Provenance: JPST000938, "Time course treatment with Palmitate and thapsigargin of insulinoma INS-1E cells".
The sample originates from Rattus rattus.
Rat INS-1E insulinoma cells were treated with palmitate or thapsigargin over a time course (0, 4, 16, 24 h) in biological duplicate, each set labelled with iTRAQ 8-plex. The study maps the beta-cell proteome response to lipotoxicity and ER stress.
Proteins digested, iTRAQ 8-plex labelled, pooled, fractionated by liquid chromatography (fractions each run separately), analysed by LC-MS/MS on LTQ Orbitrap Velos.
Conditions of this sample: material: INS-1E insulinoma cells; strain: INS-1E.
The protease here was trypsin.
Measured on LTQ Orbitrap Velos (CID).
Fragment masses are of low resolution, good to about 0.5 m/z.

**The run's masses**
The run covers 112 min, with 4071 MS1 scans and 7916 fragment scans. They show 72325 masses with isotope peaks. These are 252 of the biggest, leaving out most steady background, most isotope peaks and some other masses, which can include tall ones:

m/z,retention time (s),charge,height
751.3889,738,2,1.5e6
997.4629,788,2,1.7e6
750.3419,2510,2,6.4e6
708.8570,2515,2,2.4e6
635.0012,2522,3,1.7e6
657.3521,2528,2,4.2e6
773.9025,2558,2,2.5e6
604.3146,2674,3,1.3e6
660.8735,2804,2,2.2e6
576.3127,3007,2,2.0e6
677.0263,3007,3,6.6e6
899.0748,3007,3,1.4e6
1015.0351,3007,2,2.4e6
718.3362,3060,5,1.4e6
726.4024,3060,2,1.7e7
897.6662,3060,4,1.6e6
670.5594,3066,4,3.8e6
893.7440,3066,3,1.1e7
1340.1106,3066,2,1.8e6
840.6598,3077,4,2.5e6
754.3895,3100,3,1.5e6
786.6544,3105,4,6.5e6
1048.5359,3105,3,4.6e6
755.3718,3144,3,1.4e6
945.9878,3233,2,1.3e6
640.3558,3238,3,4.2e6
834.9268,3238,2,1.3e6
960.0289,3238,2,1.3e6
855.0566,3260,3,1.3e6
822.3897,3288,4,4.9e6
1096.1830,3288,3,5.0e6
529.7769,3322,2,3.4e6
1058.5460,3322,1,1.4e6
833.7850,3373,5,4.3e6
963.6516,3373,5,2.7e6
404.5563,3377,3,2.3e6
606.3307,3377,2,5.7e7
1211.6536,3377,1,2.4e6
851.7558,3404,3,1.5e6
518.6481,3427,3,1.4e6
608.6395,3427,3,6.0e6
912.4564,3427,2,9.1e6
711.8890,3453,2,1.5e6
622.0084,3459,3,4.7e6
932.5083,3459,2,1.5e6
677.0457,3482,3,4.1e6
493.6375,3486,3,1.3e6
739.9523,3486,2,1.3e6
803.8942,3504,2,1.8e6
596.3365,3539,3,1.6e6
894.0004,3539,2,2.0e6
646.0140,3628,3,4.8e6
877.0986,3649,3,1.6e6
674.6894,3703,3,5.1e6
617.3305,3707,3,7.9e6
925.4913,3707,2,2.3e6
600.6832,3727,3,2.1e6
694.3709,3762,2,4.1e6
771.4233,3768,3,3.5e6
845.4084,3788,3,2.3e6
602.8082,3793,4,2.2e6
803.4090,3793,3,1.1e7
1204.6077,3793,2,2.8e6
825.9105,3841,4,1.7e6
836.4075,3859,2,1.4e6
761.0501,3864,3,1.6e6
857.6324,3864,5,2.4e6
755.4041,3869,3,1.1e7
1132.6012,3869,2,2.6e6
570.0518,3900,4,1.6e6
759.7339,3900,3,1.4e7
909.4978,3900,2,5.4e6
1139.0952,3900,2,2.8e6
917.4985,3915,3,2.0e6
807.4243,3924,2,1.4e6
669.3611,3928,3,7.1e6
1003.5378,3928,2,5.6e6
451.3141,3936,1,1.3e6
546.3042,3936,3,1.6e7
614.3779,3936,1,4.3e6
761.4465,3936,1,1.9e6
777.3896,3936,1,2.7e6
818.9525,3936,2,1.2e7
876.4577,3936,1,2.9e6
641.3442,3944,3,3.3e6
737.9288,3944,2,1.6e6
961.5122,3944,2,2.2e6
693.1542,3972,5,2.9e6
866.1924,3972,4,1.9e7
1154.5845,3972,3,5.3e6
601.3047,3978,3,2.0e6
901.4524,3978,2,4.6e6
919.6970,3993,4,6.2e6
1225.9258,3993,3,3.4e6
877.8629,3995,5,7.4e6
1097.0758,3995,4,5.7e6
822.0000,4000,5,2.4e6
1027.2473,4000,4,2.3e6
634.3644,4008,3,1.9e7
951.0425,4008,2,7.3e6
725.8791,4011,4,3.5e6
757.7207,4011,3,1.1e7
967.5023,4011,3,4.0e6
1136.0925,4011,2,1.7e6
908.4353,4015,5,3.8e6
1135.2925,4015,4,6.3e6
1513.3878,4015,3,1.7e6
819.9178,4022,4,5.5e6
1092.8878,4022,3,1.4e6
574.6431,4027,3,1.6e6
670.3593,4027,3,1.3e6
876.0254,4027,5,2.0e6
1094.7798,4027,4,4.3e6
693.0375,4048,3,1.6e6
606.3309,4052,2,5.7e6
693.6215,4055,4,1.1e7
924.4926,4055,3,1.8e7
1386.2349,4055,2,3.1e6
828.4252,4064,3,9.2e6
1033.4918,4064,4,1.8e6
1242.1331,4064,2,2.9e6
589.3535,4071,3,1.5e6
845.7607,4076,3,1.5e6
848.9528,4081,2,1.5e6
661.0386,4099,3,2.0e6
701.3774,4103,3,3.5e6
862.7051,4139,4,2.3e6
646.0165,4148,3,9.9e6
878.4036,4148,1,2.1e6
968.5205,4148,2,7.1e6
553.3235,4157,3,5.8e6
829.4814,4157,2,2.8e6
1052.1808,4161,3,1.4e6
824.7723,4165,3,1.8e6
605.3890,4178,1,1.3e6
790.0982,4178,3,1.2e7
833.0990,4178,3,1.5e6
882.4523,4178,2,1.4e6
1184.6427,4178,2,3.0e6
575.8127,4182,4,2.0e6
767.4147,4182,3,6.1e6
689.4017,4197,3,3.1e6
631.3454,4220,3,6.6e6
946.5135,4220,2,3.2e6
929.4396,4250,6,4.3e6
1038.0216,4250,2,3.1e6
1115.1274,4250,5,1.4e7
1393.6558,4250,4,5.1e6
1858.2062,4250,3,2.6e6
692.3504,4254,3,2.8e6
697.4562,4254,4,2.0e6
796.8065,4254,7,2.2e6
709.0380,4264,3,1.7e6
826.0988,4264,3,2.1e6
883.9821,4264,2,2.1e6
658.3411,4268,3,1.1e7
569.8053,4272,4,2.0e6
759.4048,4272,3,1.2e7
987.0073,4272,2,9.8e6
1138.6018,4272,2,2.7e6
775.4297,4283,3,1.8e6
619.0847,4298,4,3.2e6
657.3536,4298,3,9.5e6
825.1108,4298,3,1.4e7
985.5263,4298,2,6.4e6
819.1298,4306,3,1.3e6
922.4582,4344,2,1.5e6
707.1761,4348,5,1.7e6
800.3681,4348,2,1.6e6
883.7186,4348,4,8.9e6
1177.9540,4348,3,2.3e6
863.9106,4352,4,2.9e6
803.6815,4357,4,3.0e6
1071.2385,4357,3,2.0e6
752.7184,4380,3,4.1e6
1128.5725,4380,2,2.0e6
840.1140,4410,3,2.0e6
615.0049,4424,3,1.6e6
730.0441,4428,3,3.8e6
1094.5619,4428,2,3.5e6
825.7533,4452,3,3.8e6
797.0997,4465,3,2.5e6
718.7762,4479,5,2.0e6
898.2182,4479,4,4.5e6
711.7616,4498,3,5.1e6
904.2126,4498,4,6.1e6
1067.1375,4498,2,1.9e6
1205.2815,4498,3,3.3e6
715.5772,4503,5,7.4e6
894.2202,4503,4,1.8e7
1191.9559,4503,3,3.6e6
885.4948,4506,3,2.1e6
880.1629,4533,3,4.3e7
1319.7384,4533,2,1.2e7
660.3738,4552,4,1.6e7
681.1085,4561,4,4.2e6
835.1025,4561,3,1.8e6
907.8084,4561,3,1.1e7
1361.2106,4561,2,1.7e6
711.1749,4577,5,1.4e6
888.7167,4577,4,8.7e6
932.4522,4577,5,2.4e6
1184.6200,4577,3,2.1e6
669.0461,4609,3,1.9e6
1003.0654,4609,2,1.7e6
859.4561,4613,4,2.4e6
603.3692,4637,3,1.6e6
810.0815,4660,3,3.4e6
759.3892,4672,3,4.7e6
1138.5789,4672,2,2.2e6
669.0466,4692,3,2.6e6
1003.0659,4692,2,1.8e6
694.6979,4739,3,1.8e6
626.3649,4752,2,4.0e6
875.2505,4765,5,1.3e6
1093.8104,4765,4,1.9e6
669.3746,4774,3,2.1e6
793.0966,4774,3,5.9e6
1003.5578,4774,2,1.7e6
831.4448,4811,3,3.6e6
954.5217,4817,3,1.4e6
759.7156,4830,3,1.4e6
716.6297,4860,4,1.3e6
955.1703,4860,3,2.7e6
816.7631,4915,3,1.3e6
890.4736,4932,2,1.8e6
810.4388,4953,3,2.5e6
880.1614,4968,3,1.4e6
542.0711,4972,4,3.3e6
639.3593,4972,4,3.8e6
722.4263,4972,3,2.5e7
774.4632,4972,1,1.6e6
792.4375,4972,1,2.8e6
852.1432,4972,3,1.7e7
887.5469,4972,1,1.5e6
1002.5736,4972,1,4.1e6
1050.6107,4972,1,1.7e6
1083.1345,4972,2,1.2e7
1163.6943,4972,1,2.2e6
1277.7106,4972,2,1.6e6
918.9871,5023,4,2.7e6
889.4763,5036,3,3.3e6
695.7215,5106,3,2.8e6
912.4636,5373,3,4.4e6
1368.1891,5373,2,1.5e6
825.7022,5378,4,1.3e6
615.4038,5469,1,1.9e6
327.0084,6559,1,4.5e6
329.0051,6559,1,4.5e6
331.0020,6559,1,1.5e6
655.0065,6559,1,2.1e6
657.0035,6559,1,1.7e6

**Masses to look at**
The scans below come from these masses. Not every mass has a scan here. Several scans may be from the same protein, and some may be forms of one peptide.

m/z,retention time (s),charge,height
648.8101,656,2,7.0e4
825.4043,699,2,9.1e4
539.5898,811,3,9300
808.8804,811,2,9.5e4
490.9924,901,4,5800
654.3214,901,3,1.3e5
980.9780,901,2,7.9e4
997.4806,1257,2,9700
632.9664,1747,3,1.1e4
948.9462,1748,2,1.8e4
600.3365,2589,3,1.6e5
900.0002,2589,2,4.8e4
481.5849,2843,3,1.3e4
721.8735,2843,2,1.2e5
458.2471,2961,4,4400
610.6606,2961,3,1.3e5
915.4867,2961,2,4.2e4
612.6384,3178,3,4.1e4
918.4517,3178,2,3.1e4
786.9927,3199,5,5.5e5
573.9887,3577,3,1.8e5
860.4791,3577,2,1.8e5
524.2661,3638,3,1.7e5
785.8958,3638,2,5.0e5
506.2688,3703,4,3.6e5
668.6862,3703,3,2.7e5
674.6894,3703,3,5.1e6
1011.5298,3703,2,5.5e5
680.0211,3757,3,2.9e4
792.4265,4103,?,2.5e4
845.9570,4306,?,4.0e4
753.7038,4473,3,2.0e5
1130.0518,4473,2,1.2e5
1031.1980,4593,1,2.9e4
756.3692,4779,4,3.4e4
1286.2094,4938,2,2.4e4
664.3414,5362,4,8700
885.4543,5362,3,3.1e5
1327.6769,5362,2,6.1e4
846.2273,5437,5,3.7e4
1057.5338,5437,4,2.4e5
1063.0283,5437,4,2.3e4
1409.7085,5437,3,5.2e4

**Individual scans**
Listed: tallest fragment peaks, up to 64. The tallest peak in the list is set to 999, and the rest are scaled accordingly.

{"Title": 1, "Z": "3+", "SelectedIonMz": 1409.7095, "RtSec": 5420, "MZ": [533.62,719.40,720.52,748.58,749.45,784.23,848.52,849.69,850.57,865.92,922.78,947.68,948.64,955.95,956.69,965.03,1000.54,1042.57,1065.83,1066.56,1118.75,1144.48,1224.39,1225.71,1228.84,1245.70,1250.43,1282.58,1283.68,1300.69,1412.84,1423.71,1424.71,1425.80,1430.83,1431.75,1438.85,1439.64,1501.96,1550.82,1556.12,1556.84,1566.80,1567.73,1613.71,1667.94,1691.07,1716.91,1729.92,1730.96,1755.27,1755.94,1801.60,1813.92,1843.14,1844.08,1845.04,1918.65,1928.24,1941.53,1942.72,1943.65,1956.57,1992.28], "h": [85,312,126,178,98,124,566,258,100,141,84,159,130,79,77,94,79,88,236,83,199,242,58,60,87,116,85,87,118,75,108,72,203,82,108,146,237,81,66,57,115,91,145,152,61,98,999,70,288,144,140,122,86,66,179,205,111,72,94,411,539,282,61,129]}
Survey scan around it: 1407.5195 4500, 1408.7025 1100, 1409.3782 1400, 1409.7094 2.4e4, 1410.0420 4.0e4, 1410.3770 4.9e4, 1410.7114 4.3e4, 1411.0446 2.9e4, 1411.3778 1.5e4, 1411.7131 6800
Proposed peptide: [iTRAQ8plex]-ALC[Carbamidomethyl]GFTEAAAQAAYLVGVSDPNSQAGQQGLVEPTQFAR (confidence 90%)
Peak annotations: {"719.40": "y6", "848.52": "y7", "1245.70": "y11", "1430.83": "y13", "1716.91": "y16", "1065.83": "y20^2", "1225.71": "b9", "1424.71": "b11", "748.58": "b12^2", "1566.80": "b13", "1729.92": "b14", "1556.12": "b28^2", "1755.27": "b32^2", "1042.57": "y9-H2O", "1412.84": "y13-H2O", "1813.92": "y17-NH3", "720.52": "y6 isotope", "849.69": "y7 isotope", "1425.80": "b11 isotope", "1567.73": "b13 isotope", "1730.96": "b14 isotope"}

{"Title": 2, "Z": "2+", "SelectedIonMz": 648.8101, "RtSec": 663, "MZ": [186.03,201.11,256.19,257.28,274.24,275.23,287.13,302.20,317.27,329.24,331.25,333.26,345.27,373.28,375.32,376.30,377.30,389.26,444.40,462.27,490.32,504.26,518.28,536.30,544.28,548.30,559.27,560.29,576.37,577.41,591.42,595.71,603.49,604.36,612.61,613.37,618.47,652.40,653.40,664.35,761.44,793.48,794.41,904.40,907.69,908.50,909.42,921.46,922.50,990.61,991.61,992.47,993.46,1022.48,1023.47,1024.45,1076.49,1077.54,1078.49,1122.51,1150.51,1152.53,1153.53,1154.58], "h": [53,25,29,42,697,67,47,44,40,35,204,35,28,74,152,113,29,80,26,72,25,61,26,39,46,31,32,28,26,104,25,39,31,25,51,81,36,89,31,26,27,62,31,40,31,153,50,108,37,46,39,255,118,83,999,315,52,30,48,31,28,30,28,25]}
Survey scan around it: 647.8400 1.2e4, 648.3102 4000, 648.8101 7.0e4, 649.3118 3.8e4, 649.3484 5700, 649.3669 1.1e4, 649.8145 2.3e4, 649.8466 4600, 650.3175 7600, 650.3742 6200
Proposed peptide: [iTRAQ8plex]-AC[Carbamidomethyl]QEDDVR (confidence 99%)
Peak annotations: {"274.24": "y2", "389.26": "y3", "504.26": "y4", "317.27": "y5^2", "761.44": "y6", "921.46": "y7", "376.30": "b1", "536.30": "b2", "664.35": "b3", "793.48": "b4", "908.50": "b5", "1023.47": "b6", "1122.51": "b7", "256.19": "y2-H2O", "257.28": "y2-NH3", "904.40": "y7-NH3", "518.28": "b2-H2O", "377.30": "b1 isotope", "794.41": "b4 isotope", "909.42": "b5 isotope", "922.50": "y7 isotope", "1024.45": "b6 isotope"}

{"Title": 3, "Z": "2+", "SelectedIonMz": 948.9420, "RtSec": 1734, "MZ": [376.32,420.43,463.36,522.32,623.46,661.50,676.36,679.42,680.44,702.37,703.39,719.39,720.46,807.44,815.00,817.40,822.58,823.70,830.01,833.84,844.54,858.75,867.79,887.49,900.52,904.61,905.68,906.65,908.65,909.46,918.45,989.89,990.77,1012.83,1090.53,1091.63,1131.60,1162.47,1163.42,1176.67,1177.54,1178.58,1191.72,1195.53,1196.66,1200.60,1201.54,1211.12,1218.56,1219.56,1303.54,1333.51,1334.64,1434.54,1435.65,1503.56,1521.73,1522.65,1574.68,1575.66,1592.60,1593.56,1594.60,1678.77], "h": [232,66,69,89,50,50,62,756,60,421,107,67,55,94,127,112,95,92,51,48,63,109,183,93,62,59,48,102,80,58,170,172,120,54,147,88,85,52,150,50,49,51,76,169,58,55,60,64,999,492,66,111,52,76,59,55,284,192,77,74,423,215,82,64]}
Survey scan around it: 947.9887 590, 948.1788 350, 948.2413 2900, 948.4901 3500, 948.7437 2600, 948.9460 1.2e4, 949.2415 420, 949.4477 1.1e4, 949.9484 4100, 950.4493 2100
Proposed peptide: [iTRAQ8plex]-ASTDGATATDRYNSY (confidence 99%)
Peak annotations: {"702.37": "y5", "817.40": "y6", "918.45": "y7", "1090.53": "y9", "1218.56": "y11", "1333.51": "y12", "1434.54": "y13", "1521.73": "y14", "376.32": "b1", "463.36": "b2", "679.42": "b4", "807.44": "b6", "908.65": "b7", "1195.53": "b10", "676.36": "b11^2", "815.00": "b13^2", "858.75": "b14^2", "900.52": "y7-H2O", "1200.60": "y11-H2O", "1201.54": "y11-NH3", "661.50": "b4-H2O", "719.39": "b5-NH3", "1178.58": "b10-NH3", "680.44": "b4 isotope", "703.39": "y5 isotope", "909.46": "b7 isotope", "1091.63": "y9 isotope", "1196.66": "b10 isotope", "1219.56": "y11 isotope", "1435.65": "y13 isotope", "1522.65": "y14 isotope"}

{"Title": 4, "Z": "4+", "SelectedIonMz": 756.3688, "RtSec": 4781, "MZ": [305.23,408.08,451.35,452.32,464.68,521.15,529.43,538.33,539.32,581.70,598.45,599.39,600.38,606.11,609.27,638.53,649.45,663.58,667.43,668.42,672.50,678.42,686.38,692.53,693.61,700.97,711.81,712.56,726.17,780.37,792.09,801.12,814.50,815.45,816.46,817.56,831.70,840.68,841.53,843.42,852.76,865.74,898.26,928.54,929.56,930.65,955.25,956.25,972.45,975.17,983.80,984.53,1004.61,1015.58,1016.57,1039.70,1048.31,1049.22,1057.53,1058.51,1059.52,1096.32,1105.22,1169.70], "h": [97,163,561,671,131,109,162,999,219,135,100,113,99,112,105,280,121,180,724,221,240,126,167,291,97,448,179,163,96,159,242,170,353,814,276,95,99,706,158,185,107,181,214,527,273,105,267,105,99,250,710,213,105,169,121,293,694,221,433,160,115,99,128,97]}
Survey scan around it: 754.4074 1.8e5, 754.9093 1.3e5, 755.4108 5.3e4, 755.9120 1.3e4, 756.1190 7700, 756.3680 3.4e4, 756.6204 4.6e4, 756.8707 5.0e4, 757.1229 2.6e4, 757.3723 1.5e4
Proposed peptide: [iTRAQ8plex]-FSM[Oxidation]ELEGNDGLSFIM[Oxidation]SNFESK[iTRAQ8plex] (confidence 99%)
Peak annotations: {"451.35": "y1", "538.33": "y2", "667.43": "y3", "814.50": "y4", "1015.58": "y6", "638.53": "y8^2", "840.68": "y12^2", "898.26": "y13^2", "955.25": "y14^2", "983.80": "y15^2", "452.32": "b1", "686.38": "b3", "815.45": "b4", "1057.53": "b6", "700.97": "b10^2", "801.12": "b12^2", "1004.61": "b15^2", "649.45": "y3-H2O", "792.09": "b12-H2O^2", "928.54": "y5 or b5", "1048.31": "y16^2 or b16^2", "668.42": "y3 isotope", "816.46": "b4 isotope", "1016.57": "y6 isotope", "1058.51": "b6 isotope"}

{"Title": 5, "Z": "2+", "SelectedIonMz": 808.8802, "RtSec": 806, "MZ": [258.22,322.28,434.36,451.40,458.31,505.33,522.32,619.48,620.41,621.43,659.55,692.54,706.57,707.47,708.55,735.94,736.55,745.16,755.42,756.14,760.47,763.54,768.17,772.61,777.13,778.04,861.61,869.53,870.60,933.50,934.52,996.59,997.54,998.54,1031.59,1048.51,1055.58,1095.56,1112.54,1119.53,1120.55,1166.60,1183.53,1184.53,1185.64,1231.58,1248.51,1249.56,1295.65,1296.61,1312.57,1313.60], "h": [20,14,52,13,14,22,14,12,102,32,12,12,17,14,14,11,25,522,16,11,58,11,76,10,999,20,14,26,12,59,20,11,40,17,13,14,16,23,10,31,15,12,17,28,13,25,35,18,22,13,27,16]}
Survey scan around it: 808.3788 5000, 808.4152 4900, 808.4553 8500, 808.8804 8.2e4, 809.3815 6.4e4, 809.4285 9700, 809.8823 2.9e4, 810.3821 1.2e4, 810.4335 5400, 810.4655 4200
Proposed peptide: [iTRAQ8plex]-EADSM[Oxidation]AAVAEM[Oxidation]R (confidence 99%)
Peak annotations: {"522.32": "y4", "997.54": "y9", "434.36": "b1", "505.33": "b2", "620.41": "b3", "1095.56": "b8", "1295.65": "b10", "998.54": "y9 isotope", "1296.61": "b10 isotope"}

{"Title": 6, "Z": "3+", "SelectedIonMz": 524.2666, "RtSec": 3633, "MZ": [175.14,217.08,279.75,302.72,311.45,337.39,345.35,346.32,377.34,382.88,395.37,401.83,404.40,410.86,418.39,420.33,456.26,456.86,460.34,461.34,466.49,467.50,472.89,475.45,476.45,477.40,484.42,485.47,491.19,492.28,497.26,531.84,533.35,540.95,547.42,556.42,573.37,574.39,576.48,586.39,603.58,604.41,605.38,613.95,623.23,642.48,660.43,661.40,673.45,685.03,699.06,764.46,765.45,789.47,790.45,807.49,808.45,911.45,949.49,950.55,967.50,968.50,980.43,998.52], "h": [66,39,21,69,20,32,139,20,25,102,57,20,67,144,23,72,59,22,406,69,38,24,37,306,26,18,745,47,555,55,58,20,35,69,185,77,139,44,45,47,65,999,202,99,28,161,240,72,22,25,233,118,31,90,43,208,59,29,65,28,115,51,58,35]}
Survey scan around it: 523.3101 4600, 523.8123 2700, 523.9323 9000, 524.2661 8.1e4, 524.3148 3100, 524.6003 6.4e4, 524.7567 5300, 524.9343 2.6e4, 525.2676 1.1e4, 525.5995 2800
Proposed peptide: [iTRAQ8plex]-DAIC[Carbamidomethyl]M[Oxidation]SLDGLR (confidence 99%)
Peak annotations: {"175.14": "y1", "345.35": "y3", "460.34": "y4", "573.37": "y5", "660.43": "y6", "807.49": "y7", "404.40": "y7^2", "967.50": "y8", "484.42": "y8^2", "540.95": "y9^2", "420.33": "b1", "604.41": "b3", "764.46": "b4", "382.88": "b4^2", "911.45": "b5", "456.26": "b5^2", "998.52": "b6", "613.95": "b8^2", "642.48": "b9^2", "699.06": "b10^2", "789.47": "y7-H2O", "949.49": "y8-H2O", "475.45": "y8-H2O^2", "586.39": "b3-H2O", "547.42": "b7-H2O^2", "491.19": "b2 or b6-H2O^2", "461.34": "y4 isotope", "574.39": "y5 isotope", "605.38": "b3 isotope", "661.40": "y6 isotope", "765.45": "b4 isotope", "808.45": "y7 isotope", "950.55": "y8-H2O isotope", "968.50": "y8 isotope"}

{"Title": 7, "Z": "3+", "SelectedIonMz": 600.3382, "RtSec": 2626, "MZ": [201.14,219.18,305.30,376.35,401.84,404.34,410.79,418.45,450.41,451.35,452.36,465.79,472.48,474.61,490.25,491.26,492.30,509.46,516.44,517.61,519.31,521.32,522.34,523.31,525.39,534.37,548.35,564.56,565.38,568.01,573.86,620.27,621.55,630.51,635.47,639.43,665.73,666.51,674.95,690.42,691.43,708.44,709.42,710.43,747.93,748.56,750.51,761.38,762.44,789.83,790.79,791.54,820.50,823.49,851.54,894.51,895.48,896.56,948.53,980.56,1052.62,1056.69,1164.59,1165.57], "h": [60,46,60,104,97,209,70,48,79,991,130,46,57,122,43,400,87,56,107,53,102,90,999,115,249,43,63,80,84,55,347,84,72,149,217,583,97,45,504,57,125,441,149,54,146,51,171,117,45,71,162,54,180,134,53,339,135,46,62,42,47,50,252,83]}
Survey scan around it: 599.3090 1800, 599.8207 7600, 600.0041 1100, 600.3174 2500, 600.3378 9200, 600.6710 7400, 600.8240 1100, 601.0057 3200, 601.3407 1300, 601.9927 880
Proposed peptide: [iTRAQ8plex]-VDATEQTDLAK[iTRAQ8plex] (confidence 99%)
Peak annotations: {"451.35": "y1", "522.34": "y2", "635.47": "y3", "750.51": "y4", "851.54": "y5", "490.25": "y6^2", "404.34": "b1", "519.31": "b2", "691.43": "b4", "820.50": "b5", "410.79": "b5^2", "948.53": "b6", "474.61": "b6^2", "525.39": "b7^2", "1164.59": "b8", "639.43": "b9^2", "674.95": "b10^2", "401.84": "b5-H2O^2", "465.79": "b6-H2O^2", "516.44": "b7-H2O^2", "573.86": "b8-H2O^2", "630.51": "b9-H2O^2", "376.35": "a1", "491.26": "a2", "452.36": "y1 isotope", "523.31": "y2 isotope", "1165.57": "b8 isotope"}

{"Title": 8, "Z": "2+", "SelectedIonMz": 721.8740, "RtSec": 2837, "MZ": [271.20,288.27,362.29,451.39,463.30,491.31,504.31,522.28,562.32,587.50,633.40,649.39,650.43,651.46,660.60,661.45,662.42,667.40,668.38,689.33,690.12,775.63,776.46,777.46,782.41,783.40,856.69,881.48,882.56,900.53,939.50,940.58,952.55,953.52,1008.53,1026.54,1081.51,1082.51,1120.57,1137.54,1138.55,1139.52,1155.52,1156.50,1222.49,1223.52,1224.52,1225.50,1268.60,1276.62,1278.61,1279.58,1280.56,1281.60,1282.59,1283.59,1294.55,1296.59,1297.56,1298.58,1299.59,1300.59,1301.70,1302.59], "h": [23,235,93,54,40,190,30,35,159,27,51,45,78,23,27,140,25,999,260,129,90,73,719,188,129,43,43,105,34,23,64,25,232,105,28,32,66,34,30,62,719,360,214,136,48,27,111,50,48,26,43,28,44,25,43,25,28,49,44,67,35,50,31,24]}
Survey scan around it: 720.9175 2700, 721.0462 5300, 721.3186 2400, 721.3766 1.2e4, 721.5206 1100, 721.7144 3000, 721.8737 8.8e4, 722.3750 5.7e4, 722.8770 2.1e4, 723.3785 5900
Proposed peptide: [iTRAQ8plex]-GEAVDYSELR (confidence 99%)
Peak annotations: {"288.27": "y2", "504.31": "y4", "667.40": "y5", "782.41": "y6", "881.48": "y7", "952.55": "y8", "1081.51": "y9", "362.29": "b1", "491.31": "b2", "562.32": "b3", "661.45": "b4", "776.46": "b5", "939.50": "b6", "1026.54": "b7", "1155.52": "b8", "1268.60": "b9", "271.20": "y2-NH3", "649.39": "y5-H2O", "650.43": "y5-NH3", "1008.53": "b7-H2O", "1137.54": "b8-H2O", "463.30": "a2", "633.40": "a4", "651.46": "y5-NH3 isotope", "662.42": "b4 isotope", "668.38": "y5 isotope", "777.46": "b5 isotope", "783.40": "y6 isotope", "882.56": "y7 isotope", "940.58": "b6 isotope", "953.52": "y8 isotope", "1082.51": "y9 isotope", "1156.50": "b8 isotope"}

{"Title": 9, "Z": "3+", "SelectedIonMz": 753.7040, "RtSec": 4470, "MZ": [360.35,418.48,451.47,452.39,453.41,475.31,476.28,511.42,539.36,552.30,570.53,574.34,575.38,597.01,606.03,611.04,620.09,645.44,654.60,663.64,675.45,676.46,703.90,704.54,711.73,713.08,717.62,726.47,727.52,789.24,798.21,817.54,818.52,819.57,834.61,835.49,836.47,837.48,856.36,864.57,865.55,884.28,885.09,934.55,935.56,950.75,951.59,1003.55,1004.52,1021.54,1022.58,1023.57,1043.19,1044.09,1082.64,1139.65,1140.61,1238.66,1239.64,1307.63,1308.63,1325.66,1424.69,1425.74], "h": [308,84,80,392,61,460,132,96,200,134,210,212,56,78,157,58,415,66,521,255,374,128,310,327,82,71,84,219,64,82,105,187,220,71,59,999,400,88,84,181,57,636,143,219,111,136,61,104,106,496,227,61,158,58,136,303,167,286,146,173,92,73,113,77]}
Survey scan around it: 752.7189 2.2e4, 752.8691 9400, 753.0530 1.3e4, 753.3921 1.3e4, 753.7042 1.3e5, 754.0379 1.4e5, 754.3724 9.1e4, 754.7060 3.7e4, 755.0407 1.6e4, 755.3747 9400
Proposed peptide: [iTRAQ8plex]-FSPDLW[Dioxidation]GVSVC[Carbamidomethyl]TVDGQR (confidence 90%)
Peak annotations: {"360.35": "y3", "475.31": "y4", "574.34": "y5", "675.45": "y6", "835.49": "y7", "418.48": "y7^2", "934.55": "y8", "1021.54": "y9", "452.39": "b1", "539.36": "b2", "864.57": "b5", "1082.64": "b6", "1139.65": "b7", "570.53": "b7^2", "1238.66": "b8", "620.09": "b8^2", "1325.66": "b9", "663.64": "b9^2", "1424.69": "b10", "713.08": "b10^2", "950.75": "b14^2", "1043.19": "b16^2", "817.54": "y7-H2O", "818.52": "y7-NH3", "1003.55": "y9-H2O", "1004.52": "y9-NH3", "611.04": "b8-H2O^2", "654.60": "b9-H2O^2", "703.90": "b10-H2O^2", "834.61": "b12-H2O^2", "884.28": "b13-H2O^2", "511.42": "a2 or y9^2", "453.41": "b1 isotope", "476.28": "y4 isotope", "575.38": "y5 isotope", "676.46": "y6 isotope", "819.57": "y7-NH3 isotope", "836.47": "y7 isotope", "865.55": "b5 isotope", "935.56": "y8 isotope", "1022.58": "y9 isotope", "1140.61": "b7 isotope", "1239.64": "b8 isotope", "1425.74": "b10 isotope"}

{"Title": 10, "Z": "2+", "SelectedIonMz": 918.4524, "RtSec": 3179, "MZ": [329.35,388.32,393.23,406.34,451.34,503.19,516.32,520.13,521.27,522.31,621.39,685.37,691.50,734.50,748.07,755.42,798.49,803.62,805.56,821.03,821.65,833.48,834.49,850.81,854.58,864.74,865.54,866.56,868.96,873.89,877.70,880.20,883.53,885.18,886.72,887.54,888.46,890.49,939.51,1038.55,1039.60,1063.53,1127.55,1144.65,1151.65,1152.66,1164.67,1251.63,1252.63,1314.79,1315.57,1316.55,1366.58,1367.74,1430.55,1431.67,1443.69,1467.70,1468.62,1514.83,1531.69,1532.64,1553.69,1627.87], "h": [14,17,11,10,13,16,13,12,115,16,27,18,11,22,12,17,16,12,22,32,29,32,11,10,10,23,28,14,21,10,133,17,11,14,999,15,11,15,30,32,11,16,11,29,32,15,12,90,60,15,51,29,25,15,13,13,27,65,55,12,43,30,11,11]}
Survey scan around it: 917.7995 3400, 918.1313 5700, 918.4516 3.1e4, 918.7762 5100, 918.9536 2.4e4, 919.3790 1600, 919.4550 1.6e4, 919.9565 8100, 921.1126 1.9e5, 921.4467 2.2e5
Proposed peptide: [iTRAQ8plex]-TDSTTEVIYEAM[Oxidation]R (confidence 90%)
Peak annotations: {"393.23": "y3", "1315.57": "y11", "521.27": "b2", "939.51": "b6", "1038.55": "b7", "1151.65": "b8", "1443.69": "b10", "1039.60": "b7 isotope", "1152.66": "b8 isotope", "1316.55": "y11 isotope"}

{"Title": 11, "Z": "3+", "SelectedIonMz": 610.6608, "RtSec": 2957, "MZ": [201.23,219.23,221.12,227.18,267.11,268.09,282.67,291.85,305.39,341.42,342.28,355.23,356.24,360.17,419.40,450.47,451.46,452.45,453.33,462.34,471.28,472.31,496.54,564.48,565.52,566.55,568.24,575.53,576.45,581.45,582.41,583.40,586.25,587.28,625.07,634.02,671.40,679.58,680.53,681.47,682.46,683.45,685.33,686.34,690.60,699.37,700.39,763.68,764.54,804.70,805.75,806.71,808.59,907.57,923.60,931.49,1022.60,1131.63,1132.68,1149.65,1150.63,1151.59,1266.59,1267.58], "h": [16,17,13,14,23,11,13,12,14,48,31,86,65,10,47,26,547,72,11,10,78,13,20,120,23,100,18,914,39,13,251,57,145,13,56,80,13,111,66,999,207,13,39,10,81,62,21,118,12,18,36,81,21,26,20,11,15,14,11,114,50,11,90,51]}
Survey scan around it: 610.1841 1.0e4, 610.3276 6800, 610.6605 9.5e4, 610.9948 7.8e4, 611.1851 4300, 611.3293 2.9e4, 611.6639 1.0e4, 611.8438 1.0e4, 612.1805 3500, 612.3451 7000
Proposed peptide: [iTRAQ8plex]-NYVPEDEDLK[iTRAQ8plex] (confidence 99%)
Peak annotations: {"451.46": "y1", "564.48": "y2", "679.58": "y3", "808.59": "y4", "923.60": "y5", "1149.65": "y7", "575.53": "y7^2", "419.40": "b1", "582.41": "b2", "681.47": "b3", "907.57": "b5", "1022.60": "b6", "1266.59": "b8", "634.02": "b8^2", "690.60": "b9^2", "566.55": "y7-H2O^2", "452.45": "y1 isotope", "565.52": "y2 isotope", "583.40": "b2 isotope", "682.46": "b3 isotope", "1150.63": "y7 isotope", "1267.58": "b8 isotope"}

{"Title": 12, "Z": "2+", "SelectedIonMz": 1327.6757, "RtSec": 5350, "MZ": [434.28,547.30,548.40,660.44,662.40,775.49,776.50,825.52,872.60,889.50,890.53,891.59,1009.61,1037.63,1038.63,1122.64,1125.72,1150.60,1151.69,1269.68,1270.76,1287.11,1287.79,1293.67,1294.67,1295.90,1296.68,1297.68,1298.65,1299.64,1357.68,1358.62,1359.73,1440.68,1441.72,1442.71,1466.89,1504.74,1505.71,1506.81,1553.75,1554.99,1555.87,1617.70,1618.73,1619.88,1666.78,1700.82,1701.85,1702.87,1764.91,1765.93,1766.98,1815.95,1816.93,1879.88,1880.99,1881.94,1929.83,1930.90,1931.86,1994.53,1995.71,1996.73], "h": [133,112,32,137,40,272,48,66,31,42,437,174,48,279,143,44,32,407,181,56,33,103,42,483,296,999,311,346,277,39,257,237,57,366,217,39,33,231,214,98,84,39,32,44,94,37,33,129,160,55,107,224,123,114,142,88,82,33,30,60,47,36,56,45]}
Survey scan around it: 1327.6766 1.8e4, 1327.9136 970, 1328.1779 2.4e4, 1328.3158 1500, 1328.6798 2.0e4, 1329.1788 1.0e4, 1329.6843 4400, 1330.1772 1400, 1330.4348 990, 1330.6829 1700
Proposed peptide: [iTRAQ8plex]-ELIDDFIFPASNVYLQYM[Oxidation]R (confidence 99%)
Peak annotations: {"889.50": "y6", "1357.68": "y11", "1504.74": "y12", "1617.70": "y13", "1764.91": "y14", "1879.88": "y15", "434.28": "b1", "547.30": "b2", "660.44": "b3", "775.49": "b4", "890.53": "b5", "1037.63": "b6", "1150.60": "b7", "1297.68": "b8", "1666.78": "b12", "1765.93": "b13", "872.60": "b5-H2O", "1009.61": "a6", "1122.64": "a7", "1269.68": "a8", "548.40": "b2 isotope", "776.50": "b4 isotope", "891.59": "b5 isotope", "1038.63": "b6 isotope", "1151.69": "b7 isotope", "1298.65": "b8 isotope", "1358.62": "y11 isotope", "1505.71": "y12 isotope", "1766.98": "b13 isotope", "1880.99": "y15 isotope"}

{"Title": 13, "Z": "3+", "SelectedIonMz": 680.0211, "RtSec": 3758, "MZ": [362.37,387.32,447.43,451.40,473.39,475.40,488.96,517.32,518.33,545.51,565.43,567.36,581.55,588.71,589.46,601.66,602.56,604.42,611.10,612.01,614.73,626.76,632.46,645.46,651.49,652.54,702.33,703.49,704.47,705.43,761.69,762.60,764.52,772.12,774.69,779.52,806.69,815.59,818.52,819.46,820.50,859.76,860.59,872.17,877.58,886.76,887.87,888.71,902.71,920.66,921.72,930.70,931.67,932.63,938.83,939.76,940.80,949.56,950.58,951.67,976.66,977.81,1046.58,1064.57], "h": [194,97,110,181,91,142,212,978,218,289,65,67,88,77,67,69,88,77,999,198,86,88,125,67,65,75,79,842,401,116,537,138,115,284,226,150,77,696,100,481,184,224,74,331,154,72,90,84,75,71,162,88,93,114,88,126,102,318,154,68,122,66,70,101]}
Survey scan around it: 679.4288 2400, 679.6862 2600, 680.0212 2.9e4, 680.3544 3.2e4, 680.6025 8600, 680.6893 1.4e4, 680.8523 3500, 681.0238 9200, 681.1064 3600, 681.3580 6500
Proposed peptide: [iTRAQ8plex]-GIP[Oxidation]DDRDGLFDTIQR (confidence 70%)
Peak annotations: {"517.32": "y4", "632.46": "y5", "779.52": "y6", "949.56": "y8", "1064.57": "y9", "611.10": "y10^2", "362.37": "b1", "703.49": "b4", "818.52": "b5", "545.51": "b7^2", "761.69": "b11^2", "932.63": "b14^2", "1046.58": "y9-H2O", "859.76": "b13-H2O^2", "447.43": "a2", "475.40": "b2 or y8^2", "518.33": "y4 isotope", "704.47": "b4 isotope", "950.58": "y8 isotope"}

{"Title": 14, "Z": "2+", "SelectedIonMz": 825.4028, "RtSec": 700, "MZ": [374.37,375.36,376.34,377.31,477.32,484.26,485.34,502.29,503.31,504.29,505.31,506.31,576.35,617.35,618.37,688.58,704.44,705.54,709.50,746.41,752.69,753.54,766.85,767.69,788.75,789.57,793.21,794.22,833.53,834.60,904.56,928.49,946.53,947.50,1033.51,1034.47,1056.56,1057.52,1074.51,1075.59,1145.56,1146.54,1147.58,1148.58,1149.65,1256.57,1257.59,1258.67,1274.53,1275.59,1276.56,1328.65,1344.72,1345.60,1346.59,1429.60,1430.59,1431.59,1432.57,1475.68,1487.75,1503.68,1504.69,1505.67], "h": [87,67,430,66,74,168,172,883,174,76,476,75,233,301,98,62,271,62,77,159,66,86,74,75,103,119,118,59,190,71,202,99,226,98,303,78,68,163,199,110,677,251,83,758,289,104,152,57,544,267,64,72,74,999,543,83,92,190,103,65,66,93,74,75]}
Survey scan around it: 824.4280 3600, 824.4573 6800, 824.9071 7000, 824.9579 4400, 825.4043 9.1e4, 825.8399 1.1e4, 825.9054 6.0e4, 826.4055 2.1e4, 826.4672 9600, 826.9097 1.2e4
Proposed peptide: [iTRAQ8plex]-AEAQEAEDQQAR (confidence 99%)
Peak annotations: {"374.37": "y3", "502.29": "y4", "617.35": "y5", "746.41": "y6", "946.53": "y8", "1074.51": "y9", "1145.56": "y10", "1274.53": "y11", "376.34": "b1", "505.31": "b2", "576.35": "b3", "704.44": "b4", "833.53": "b5", "904.56": "b6", "1033.51": "b7", "1148.58": "b8", "1475.68": "b11", "484.26": "y4-H2O", "485.34": "y4-NH3", "928.49": "y8-H2O", "1056.56": "y9-H2O", "1057.52": "y9-NH3", "1256.57": "y11-H2O", "1257.59": "y11-NH3", "477.32": "a2", "377.31": "b1 isotope", "503.31": "y4 isotope", "506.31": "b2 isotope", "618.37": "y5 isotope", "705.54": "b4 isotope", "834.60": "b5 isotope", "947.50": "y8 isotope", "1034.47": "b7 isotope", "1075.59": "y9 isotope", "1146.54": "y10 isotope", "1149.65": "b8 isotope", "1275.59": "y11 isotope"}

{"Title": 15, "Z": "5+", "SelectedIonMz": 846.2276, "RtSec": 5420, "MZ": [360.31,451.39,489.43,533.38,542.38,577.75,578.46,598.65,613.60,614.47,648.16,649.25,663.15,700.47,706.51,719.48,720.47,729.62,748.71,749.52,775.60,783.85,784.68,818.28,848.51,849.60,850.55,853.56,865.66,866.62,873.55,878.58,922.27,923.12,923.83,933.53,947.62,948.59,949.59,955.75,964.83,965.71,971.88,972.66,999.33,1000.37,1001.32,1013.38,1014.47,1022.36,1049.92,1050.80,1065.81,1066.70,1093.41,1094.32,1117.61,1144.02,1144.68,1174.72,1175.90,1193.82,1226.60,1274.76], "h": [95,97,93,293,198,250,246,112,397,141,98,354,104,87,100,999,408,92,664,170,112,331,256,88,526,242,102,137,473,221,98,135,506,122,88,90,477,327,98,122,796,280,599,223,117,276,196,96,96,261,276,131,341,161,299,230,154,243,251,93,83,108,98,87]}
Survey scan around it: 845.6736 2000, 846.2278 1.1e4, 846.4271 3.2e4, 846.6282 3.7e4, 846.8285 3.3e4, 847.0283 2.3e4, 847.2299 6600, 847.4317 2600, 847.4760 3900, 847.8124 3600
Same neutral mass as scan 1, at another charge and at about the same time. The peaks in common include that scan's y6, y7 and y20^2.
Proposed peptide: [iTRAQ8plex]-ALC[Carbamidomethyl]GFTEAAAQAAYLVGVSDPNSQAGQQGLVEPTQFAR (confidence 90%)
Peak annotations: {"719.48": "y6", "360.31": "y6^2", "848.51": "y7", "947.62": "y8", "1117.61": "y10", "964.83": "y18^2", "1022.36": "y19^2", "1065.81": "y20^2", "1144.02": "y22^2", "489.43": "b2", "706.51": "b4", "853.56": "b5", "613.60": "b9^2", "865.66": "b14^2", "922.27": "b15^2", "1093.41": "b19^2", "720.47": "y6 isotope", "849.60": "y7 isotope", "948.59": "y8 isotope"}

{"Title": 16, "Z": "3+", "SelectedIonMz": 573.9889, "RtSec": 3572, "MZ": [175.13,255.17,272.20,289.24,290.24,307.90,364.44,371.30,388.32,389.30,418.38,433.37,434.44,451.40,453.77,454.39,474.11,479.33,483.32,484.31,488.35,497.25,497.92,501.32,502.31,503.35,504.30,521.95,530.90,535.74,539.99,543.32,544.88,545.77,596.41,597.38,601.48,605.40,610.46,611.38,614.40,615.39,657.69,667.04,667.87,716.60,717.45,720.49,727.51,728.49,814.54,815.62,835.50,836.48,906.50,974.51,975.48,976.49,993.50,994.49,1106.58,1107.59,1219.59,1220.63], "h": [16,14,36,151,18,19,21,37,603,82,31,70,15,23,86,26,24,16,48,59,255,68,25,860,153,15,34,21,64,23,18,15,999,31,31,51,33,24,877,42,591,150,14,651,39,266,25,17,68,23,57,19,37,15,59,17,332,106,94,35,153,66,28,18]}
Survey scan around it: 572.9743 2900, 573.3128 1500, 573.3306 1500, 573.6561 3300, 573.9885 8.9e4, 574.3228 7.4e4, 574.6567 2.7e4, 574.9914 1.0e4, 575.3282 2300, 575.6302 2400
Proposed peptide: [iTRAQ8plex]-QATDDASLLIVNR (confidence 99%)
Peak annotations: {"175.13": "y1", "289.24": "y2", "388.32": "y3", "501.32": "y4", "614.40": "y5", "727.51": "y6", "364.44": "y6^2", "814.54": "y7", "433.37": "b1", "504.30": "b2", "605.40": "b3", "835.50": "b5", "906.50": "b6", "453.77": "b6^2", "993.50": "b7", "497.25": "b7^2", "1106.58": "b8", "1219.59": "b9", "610.46": "b9^2", "667.04": "b10^2", "716.60": "b11^2", "272.20": "y2-NH3", "371.30": "y3-NH3", "483.32": "y4-H2O", "484.31": "y4-NH3", "596.41": "y5-H2O", "597.38": "y5-NH3", "975.48": "b7-H2O", "488.35": "b7-H2O^2", "544.88": "b8-H2O^2", "601.48": "b9-H2O^2", "389.30": "y3 isotope", "434.44": "b1 isotope", "502.31": "y4 isotope", "615.39": "y5 isotope", "728.49": "y6 isotope", "815.62": "y7 isotope", "836.48": "b5 isotope", "976.49": "b7-H2O isotope", "994.49": "b7 isotope", "1107.59": "b8 isotope", "1220.63": "b9 isotope"}

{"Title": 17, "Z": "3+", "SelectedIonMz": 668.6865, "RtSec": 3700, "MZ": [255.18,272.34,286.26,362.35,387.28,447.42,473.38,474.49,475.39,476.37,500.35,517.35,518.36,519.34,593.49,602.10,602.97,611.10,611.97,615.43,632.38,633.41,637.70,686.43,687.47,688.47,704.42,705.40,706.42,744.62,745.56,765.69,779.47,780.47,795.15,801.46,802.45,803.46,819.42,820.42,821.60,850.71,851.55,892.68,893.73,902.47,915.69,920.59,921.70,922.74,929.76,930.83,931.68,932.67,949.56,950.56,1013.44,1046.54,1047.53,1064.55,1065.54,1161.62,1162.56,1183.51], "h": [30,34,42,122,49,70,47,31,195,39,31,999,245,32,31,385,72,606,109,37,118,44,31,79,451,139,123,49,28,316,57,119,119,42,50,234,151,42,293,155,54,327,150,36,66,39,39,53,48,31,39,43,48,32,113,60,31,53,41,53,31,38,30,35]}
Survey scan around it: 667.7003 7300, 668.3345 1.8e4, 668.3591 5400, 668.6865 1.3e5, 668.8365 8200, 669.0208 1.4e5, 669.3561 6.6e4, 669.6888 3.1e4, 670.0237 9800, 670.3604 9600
Proposed peptide: [iTRAQ8plex]-GIPDD[Dehydrated]RDGLFDTIQR (confidence 40%); else [iTRAQ8plex]-GIPDDRD[Dehydrated]GLFDTIQR (confidence 35%); else [iTRAQ8plex]-GIPD[Dehydrated]DRDGLFDTIQR (confidence 5%)
Positional isomers that this scan does not fully resolve.
Peak annotations for the first candidate: {"517.35": "y4", "632.38": "y5", "779.47": "y6", "892.68": "y7", "949.56": "y8", "1064.55": "y9", "611.10": "y10^2", "765.69": "y13^2", "362.35": "b1", "475.39": "b2", "687.47": "b4", "744.62": "b11^2", "795.15": "b12^2", "915.69": "b14^2", "286.26": "y2-NH3", "500.35": "y4-NH3", "1046.54": "y9-H2O", "602.10": "y10-H2O^2", "447.42": "a2", "476.37": "b2 isotope", "518.36": "y4 isotope", "633.41": "y5 isotope", "688.47": "b4 isotope", "780.47": "y6 isotope", "950.56": "y8 isotope", "1065.54": "y9 isotope"}

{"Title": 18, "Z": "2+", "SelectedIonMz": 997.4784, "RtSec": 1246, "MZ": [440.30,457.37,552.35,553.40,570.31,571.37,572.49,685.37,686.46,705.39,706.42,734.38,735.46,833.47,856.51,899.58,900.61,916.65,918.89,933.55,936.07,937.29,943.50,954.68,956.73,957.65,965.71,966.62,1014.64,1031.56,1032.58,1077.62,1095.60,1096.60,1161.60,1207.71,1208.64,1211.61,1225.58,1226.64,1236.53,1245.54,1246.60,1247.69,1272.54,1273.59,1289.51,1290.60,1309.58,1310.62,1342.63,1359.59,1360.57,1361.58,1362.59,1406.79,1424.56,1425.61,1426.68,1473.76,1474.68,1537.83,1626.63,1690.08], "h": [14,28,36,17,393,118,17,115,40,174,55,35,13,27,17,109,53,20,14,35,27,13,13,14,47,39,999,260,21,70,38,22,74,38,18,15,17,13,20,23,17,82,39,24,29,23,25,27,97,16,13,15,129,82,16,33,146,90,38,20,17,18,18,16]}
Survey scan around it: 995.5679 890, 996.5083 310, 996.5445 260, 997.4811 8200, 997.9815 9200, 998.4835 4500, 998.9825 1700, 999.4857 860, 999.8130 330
Proposed peptide: [iTRAQ8plex]-REDQM[Oxidation]DVDDLPGQR (confidence 99%)
Peak annotations: {"457.37": "y4", "570.31": "y5", "685.37": "y6", "899.58": "y8", "1014.64": "y9", "1289.51": "y11", "705.39": "b3", "833.47": "b4", "1095.60": "b6", "1309.58": "b8", "1424.56": "b9", "552.35": "y5-H2O", "1272.54": "y11-NH3", "1077.62": "b6-H2O", "571.37": "y5 isotope", "686.46": "y6 isotope", "706.42": "b3 isotope", "900.61": "y8 isotope", "1096.60": "b6 isotope", "1273.59": "y11-NH3 isotope", "1310.62": "b8 isotope", "1425.61": "b9 isotope"}

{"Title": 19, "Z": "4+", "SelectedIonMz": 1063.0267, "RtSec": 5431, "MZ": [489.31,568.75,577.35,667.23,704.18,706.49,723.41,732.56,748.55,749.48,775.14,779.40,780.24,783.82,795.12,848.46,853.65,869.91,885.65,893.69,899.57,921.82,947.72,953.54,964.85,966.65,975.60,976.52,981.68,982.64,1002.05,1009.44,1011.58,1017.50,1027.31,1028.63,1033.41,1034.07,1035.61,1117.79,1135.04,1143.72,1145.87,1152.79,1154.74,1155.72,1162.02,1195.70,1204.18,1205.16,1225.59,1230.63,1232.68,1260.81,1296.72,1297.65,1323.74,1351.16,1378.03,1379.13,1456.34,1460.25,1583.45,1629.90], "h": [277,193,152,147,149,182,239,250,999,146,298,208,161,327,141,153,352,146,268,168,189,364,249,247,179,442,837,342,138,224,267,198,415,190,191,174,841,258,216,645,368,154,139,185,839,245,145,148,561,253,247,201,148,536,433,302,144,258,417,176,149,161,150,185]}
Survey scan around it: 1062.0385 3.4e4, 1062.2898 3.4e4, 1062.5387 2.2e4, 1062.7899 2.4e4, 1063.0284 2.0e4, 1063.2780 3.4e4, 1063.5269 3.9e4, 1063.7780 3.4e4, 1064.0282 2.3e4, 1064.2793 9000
Proposed peptide: [iTRAQ8plex]-ALC[Carbamidomethyl]GFTEAAAQAAYLVGVSDPNSQAGQQGLVEPTQFAR + a sodium ion in place of a proton (+21.982 Da) (site open) (confidence 40%)
Peak annotations: {"848.46": "y7", "947.72": "y8", "1117.79": "y10", "1629.90": "y15", "964.85": "y18^2", "1033.41": "y19^2", "1204.18": "y23^2", "1260.81": "y24^2", "1378.03": "y26^2", "489.31": "b2", "706.49": "b4", "853.65": "b5", "1225.59": "b9", "1296.72": "b10", "1162.02": "b20^2", "1145.87": "y22-H2O^2", "1152.79": "b20-H2O^2", "1154.74": "b8 or y22^2", "1297.65": "b10 isotope"}

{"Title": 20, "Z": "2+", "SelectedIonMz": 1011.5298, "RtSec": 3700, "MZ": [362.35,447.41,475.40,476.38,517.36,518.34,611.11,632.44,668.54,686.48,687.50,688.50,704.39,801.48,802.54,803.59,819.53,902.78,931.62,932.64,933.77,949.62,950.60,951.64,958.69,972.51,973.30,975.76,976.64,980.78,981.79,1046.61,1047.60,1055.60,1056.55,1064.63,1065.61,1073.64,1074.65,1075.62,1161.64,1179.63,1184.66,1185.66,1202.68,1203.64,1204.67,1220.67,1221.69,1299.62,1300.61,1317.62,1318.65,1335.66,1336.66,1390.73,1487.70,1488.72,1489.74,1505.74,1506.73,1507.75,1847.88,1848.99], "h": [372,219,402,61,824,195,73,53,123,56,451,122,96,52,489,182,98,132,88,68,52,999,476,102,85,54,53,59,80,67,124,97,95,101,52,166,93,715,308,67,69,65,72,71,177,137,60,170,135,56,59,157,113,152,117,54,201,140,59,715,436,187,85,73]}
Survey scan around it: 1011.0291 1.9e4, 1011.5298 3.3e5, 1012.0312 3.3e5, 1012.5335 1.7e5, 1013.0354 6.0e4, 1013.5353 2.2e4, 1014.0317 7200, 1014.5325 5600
Proposed peptide: [iTRAQ8plex]-GIPDDRDGLFDTIQR (confidence 99%)
Peak annotations: {"517.36": "y4", "632.44": "y5", "949.62": "y8", "1064.63": "y9", "1220.67": "y10", "611.11": "y10^2", "1335.66": "y11", "668.54": "y11^2", "362.35": "b1", "475.40": "b2", "687.50": "b4", "802.54": "b5", "958.69": "b6", "1073.64": "b7", "1390.73": "b10", "1505.74": "b11", "1847.88": "b14", "931.62": "y8-H2O", "1046.61": "y9-H2O", "1202.68": "y10-H2O", "1055.60": "b7-H2O", "447.41": "a2", "476.38": "b2 isotope", "518.34": "y4 isotope", "688.50": "b4 isotope", "803.59": "b5 isotope", "950.60": "y8 isotope", "1065.61": "y9 isotope", "1074.65": "b7 isotope", "1221.69": "y10 isotope", "1336.66": "y11 isotope", "1506.73": "b11 isotope", "1848.99": "b14 isotope"}

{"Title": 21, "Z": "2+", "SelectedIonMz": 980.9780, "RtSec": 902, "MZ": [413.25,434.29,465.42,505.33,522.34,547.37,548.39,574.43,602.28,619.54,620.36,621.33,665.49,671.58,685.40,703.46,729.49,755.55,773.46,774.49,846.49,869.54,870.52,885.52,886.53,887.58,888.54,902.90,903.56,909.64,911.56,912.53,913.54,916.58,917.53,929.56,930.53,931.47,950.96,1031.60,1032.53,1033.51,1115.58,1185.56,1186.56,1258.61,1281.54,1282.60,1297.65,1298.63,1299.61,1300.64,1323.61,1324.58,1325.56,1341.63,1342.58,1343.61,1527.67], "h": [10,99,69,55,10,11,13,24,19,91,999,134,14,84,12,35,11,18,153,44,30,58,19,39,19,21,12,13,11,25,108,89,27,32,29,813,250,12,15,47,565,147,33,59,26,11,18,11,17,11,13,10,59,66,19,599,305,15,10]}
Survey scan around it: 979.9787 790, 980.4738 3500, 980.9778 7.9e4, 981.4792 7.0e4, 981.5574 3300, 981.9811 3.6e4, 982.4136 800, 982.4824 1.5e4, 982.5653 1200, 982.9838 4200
Proposed peptide: [iTRAQ8plex]-EADPEADPEEATRAR (confidence 99%)
Peak annotations: {"574.43": "y5", "703.46": "y6", "929.56": "y8", "465.42": "y8^2", "1115.58": "y10", "1341.63": "y12", "671.58": "y12^2", "434.29": "b1", "505.33": "b2", "620.36": "b3", "846.49": "b5", "917.53": "b6", "1032.53": "b7", "1258.61": "b9", "911.56": "y8-H2O", "1323.61": "y12-H2O", "1324.58": "y12-NH3", "621.33": "b3 isotope", "930.53": "y8 isotope", "1033.51": "b7 isotope", "1325.56": "y12-NH3 isotope", "1342.58": "y12 isotope"}

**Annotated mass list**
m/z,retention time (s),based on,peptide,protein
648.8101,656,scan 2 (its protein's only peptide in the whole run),[iTRAQ8plex]-AC[Carbamidomethyl]QEDDVR,Ints3 (rests on one peptide)
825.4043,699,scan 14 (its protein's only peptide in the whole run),[iTRAQ8plex]-AEAQEAEDQQAR,Pcsk1n (rests on one peptide)
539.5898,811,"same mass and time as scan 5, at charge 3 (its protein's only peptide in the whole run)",[iTRAQ8plex]-EADSM[Oxidation]AAVAEM[Oxidation]R,Evi5l (rests on one peptide)
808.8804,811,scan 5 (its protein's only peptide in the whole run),[iTRAQ8plex]-EADSM[Oxidation]AAVAEM[Oxidation]R,Evi5l (rests on one peptide)
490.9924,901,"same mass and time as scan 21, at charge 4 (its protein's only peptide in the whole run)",[iTRAQ8plex]-EADPEADPEEATRAR,Aatf (rests on one peptide)
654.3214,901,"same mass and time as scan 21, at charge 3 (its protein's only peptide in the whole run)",[iTRAQ8plex]-EADPEADPEEATRAR,Aatf (rests on one peptide)
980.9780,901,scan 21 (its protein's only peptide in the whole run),[iTRAQ8plex]-EADPEADPEEATRAR,Aatf (rests on one peptide)
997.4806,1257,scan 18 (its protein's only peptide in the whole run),[iTRAQ8plex]-REDQM[Oxidation]DVDDLPGQR,Surf2 (rests on one peptide)
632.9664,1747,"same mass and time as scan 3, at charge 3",[iTRAQ8plex]-ASTDGATATDRYNSY,Zc3h4
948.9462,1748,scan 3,[iTRAQ8plex]-ASTDGATATDRYNSY,Zc3h4
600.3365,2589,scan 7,[iTRAQ8plex]-VDATEQTDLAK[iTRAQ8plex],Pdia4
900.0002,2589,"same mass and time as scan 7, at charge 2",[iTRAQ8plex]-VDATEQTDLAK[iTRAQ8plex],Pdia4
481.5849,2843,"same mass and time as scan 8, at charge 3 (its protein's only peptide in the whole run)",[iTRAQ8plex]-GEAVDYSELR,Kat6a (rests on one peptide)
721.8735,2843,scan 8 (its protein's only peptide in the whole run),[iTRAQ8plex]-GEAVDYSELR,Kat6a (rests on one peptide)
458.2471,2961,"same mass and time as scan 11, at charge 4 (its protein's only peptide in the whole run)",[iTRAQ8plex]-NYVPEDEDLK[iTRAQ8plex],Ccdc12 (rests on one peptide)
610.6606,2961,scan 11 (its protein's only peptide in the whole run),[iTRAQ8plex]-NYVPEDEDLK[iTRAQ8plex],Ccdc12 (rests on one peptide)
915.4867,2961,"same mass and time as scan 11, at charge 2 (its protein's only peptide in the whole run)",[iTRAQ8plex]-NYVPEDEDLK[iTRAQ8plex],Ccdc12 (rests on one peptide)
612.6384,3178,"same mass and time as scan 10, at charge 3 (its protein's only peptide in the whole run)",[iTRAQ8plex]-TDSTTEVIYEAM[Oxidation]R,Appl2 (rests on one peptide)
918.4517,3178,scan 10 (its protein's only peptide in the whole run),[iTRAQ8plex]-TDSTTEVIYEAM[Oxidation]R,Appl2 (rests on one peptide)
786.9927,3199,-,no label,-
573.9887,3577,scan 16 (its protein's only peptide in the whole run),[iTRAQ8plex]-QATDDASLLIVNR,Rnf20 (rests on one peptide)
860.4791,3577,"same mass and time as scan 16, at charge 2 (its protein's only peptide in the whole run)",[iTRAQ8plex]-QATDDASLLIVNR,Rnf20 (rests on one peptide)
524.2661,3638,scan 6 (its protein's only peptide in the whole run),[iTRAQ8plex]-DAIC[Carbamidomethyl]M[Oxidation]SLDGLR,Arfgef3 (rests on one peptide)
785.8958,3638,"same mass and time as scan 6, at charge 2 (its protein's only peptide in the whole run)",[iTRAQ8plex]-DAIC[Carbamidomethyl]M[Oxidation]SLDGLR,Arfgef3 (rests on one peptide)
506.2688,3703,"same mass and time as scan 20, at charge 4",[iTRAQ8plex]-GIPDDRDGLFDTIQR,Usp9x
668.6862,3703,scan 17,[iTRAQ8plex]-GIPDD[Dehydrated]RDGLFDTIQR (only a guess),"Usp9x, if the peptide is right"
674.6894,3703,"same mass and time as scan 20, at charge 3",[iTRAQ8plex]-GIPDDRDGLFDTIQR,Usp9x
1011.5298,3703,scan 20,[iTRAQ8plex]-GIPDDRDGLFDTIQR,Usp9x
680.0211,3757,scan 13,[iTRAQ8plex]-GIP[Oxidation]DDRDGLFDTIQR (uncertain),"Usp9x, if the peptide is right"
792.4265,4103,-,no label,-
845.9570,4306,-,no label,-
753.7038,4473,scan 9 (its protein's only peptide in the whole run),[iTRAQ8plex]-FSPDLW[Dioxidation]GVSVC[Carbamidomethyl]TVDGQR,Gls (rests on one peptide)
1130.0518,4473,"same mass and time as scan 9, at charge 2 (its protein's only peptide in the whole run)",[iTRAQ8plex]-FSPDLW[Dioxidation]GVSVC[Carbamidomethyl]TVDGQR,Gls (rests on one peptide)
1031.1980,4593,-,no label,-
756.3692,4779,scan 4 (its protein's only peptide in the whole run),[iTRAQ8plex]-FSM[Oxidation]ELEGNDGLSFIM[Oxidation]SNFESK[iTRAQ8plex],Arhgap35 (rests on one peptide)
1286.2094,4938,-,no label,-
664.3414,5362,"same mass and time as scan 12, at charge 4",[iTRAQ8plex]-ELIDDFIFPASNVYLQYM[Oxidation]R,Usp9x
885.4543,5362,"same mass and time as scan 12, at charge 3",[iTRAQ8plex]-ELIDDFIFPASNVYLQYM[Oxidation]R,Usp9x
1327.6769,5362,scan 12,[iTRAQ8plex]-ELIDDFIFPASNVYLQYM[Oxidation]R,Usp9x
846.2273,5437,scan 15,[iTRAQ8plex]-ALC[Carbamidomethyl]GFTEAAAQAAYLVGVSDPNSQAGQQGLVEPTQFAR,Tln1
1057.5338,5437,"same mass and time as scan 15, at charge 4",[iTRAQ8plex]-ALC[Carbamidomethyl]GFTEAAAQAAYLVGVSDPNSQAGQQGLVEPTQFAR,Tln1
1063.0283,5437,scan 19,"[iTRAQ8plex]-ALC[Carbamidomethyl]GFTEAAAQAAYLVGVSDPNSQAGQQGLVEPTQFAR, carrying a sodium ion in place of a proton (+21.982 Da) at an undetermined site (only a guess)","Tln1, if the peptide is right"
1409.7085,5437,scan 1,[iTRAQ8plex]-ALC[Carbamidomethyl]GFTEAAAQAAYLVGVSDPNSQAGQQGLVEPTQFAR,Tln1

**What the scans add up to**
- Scans 12 and 20: 2 peptides of ubiquitinyl hydrolase 1 (Usp9x, A0A0G2K2C7, Rattus norvegicus). These scans cover residues 1466-1484 and 2366-2380 of its 2559 residues. Scans 13 and 17 may belong here too.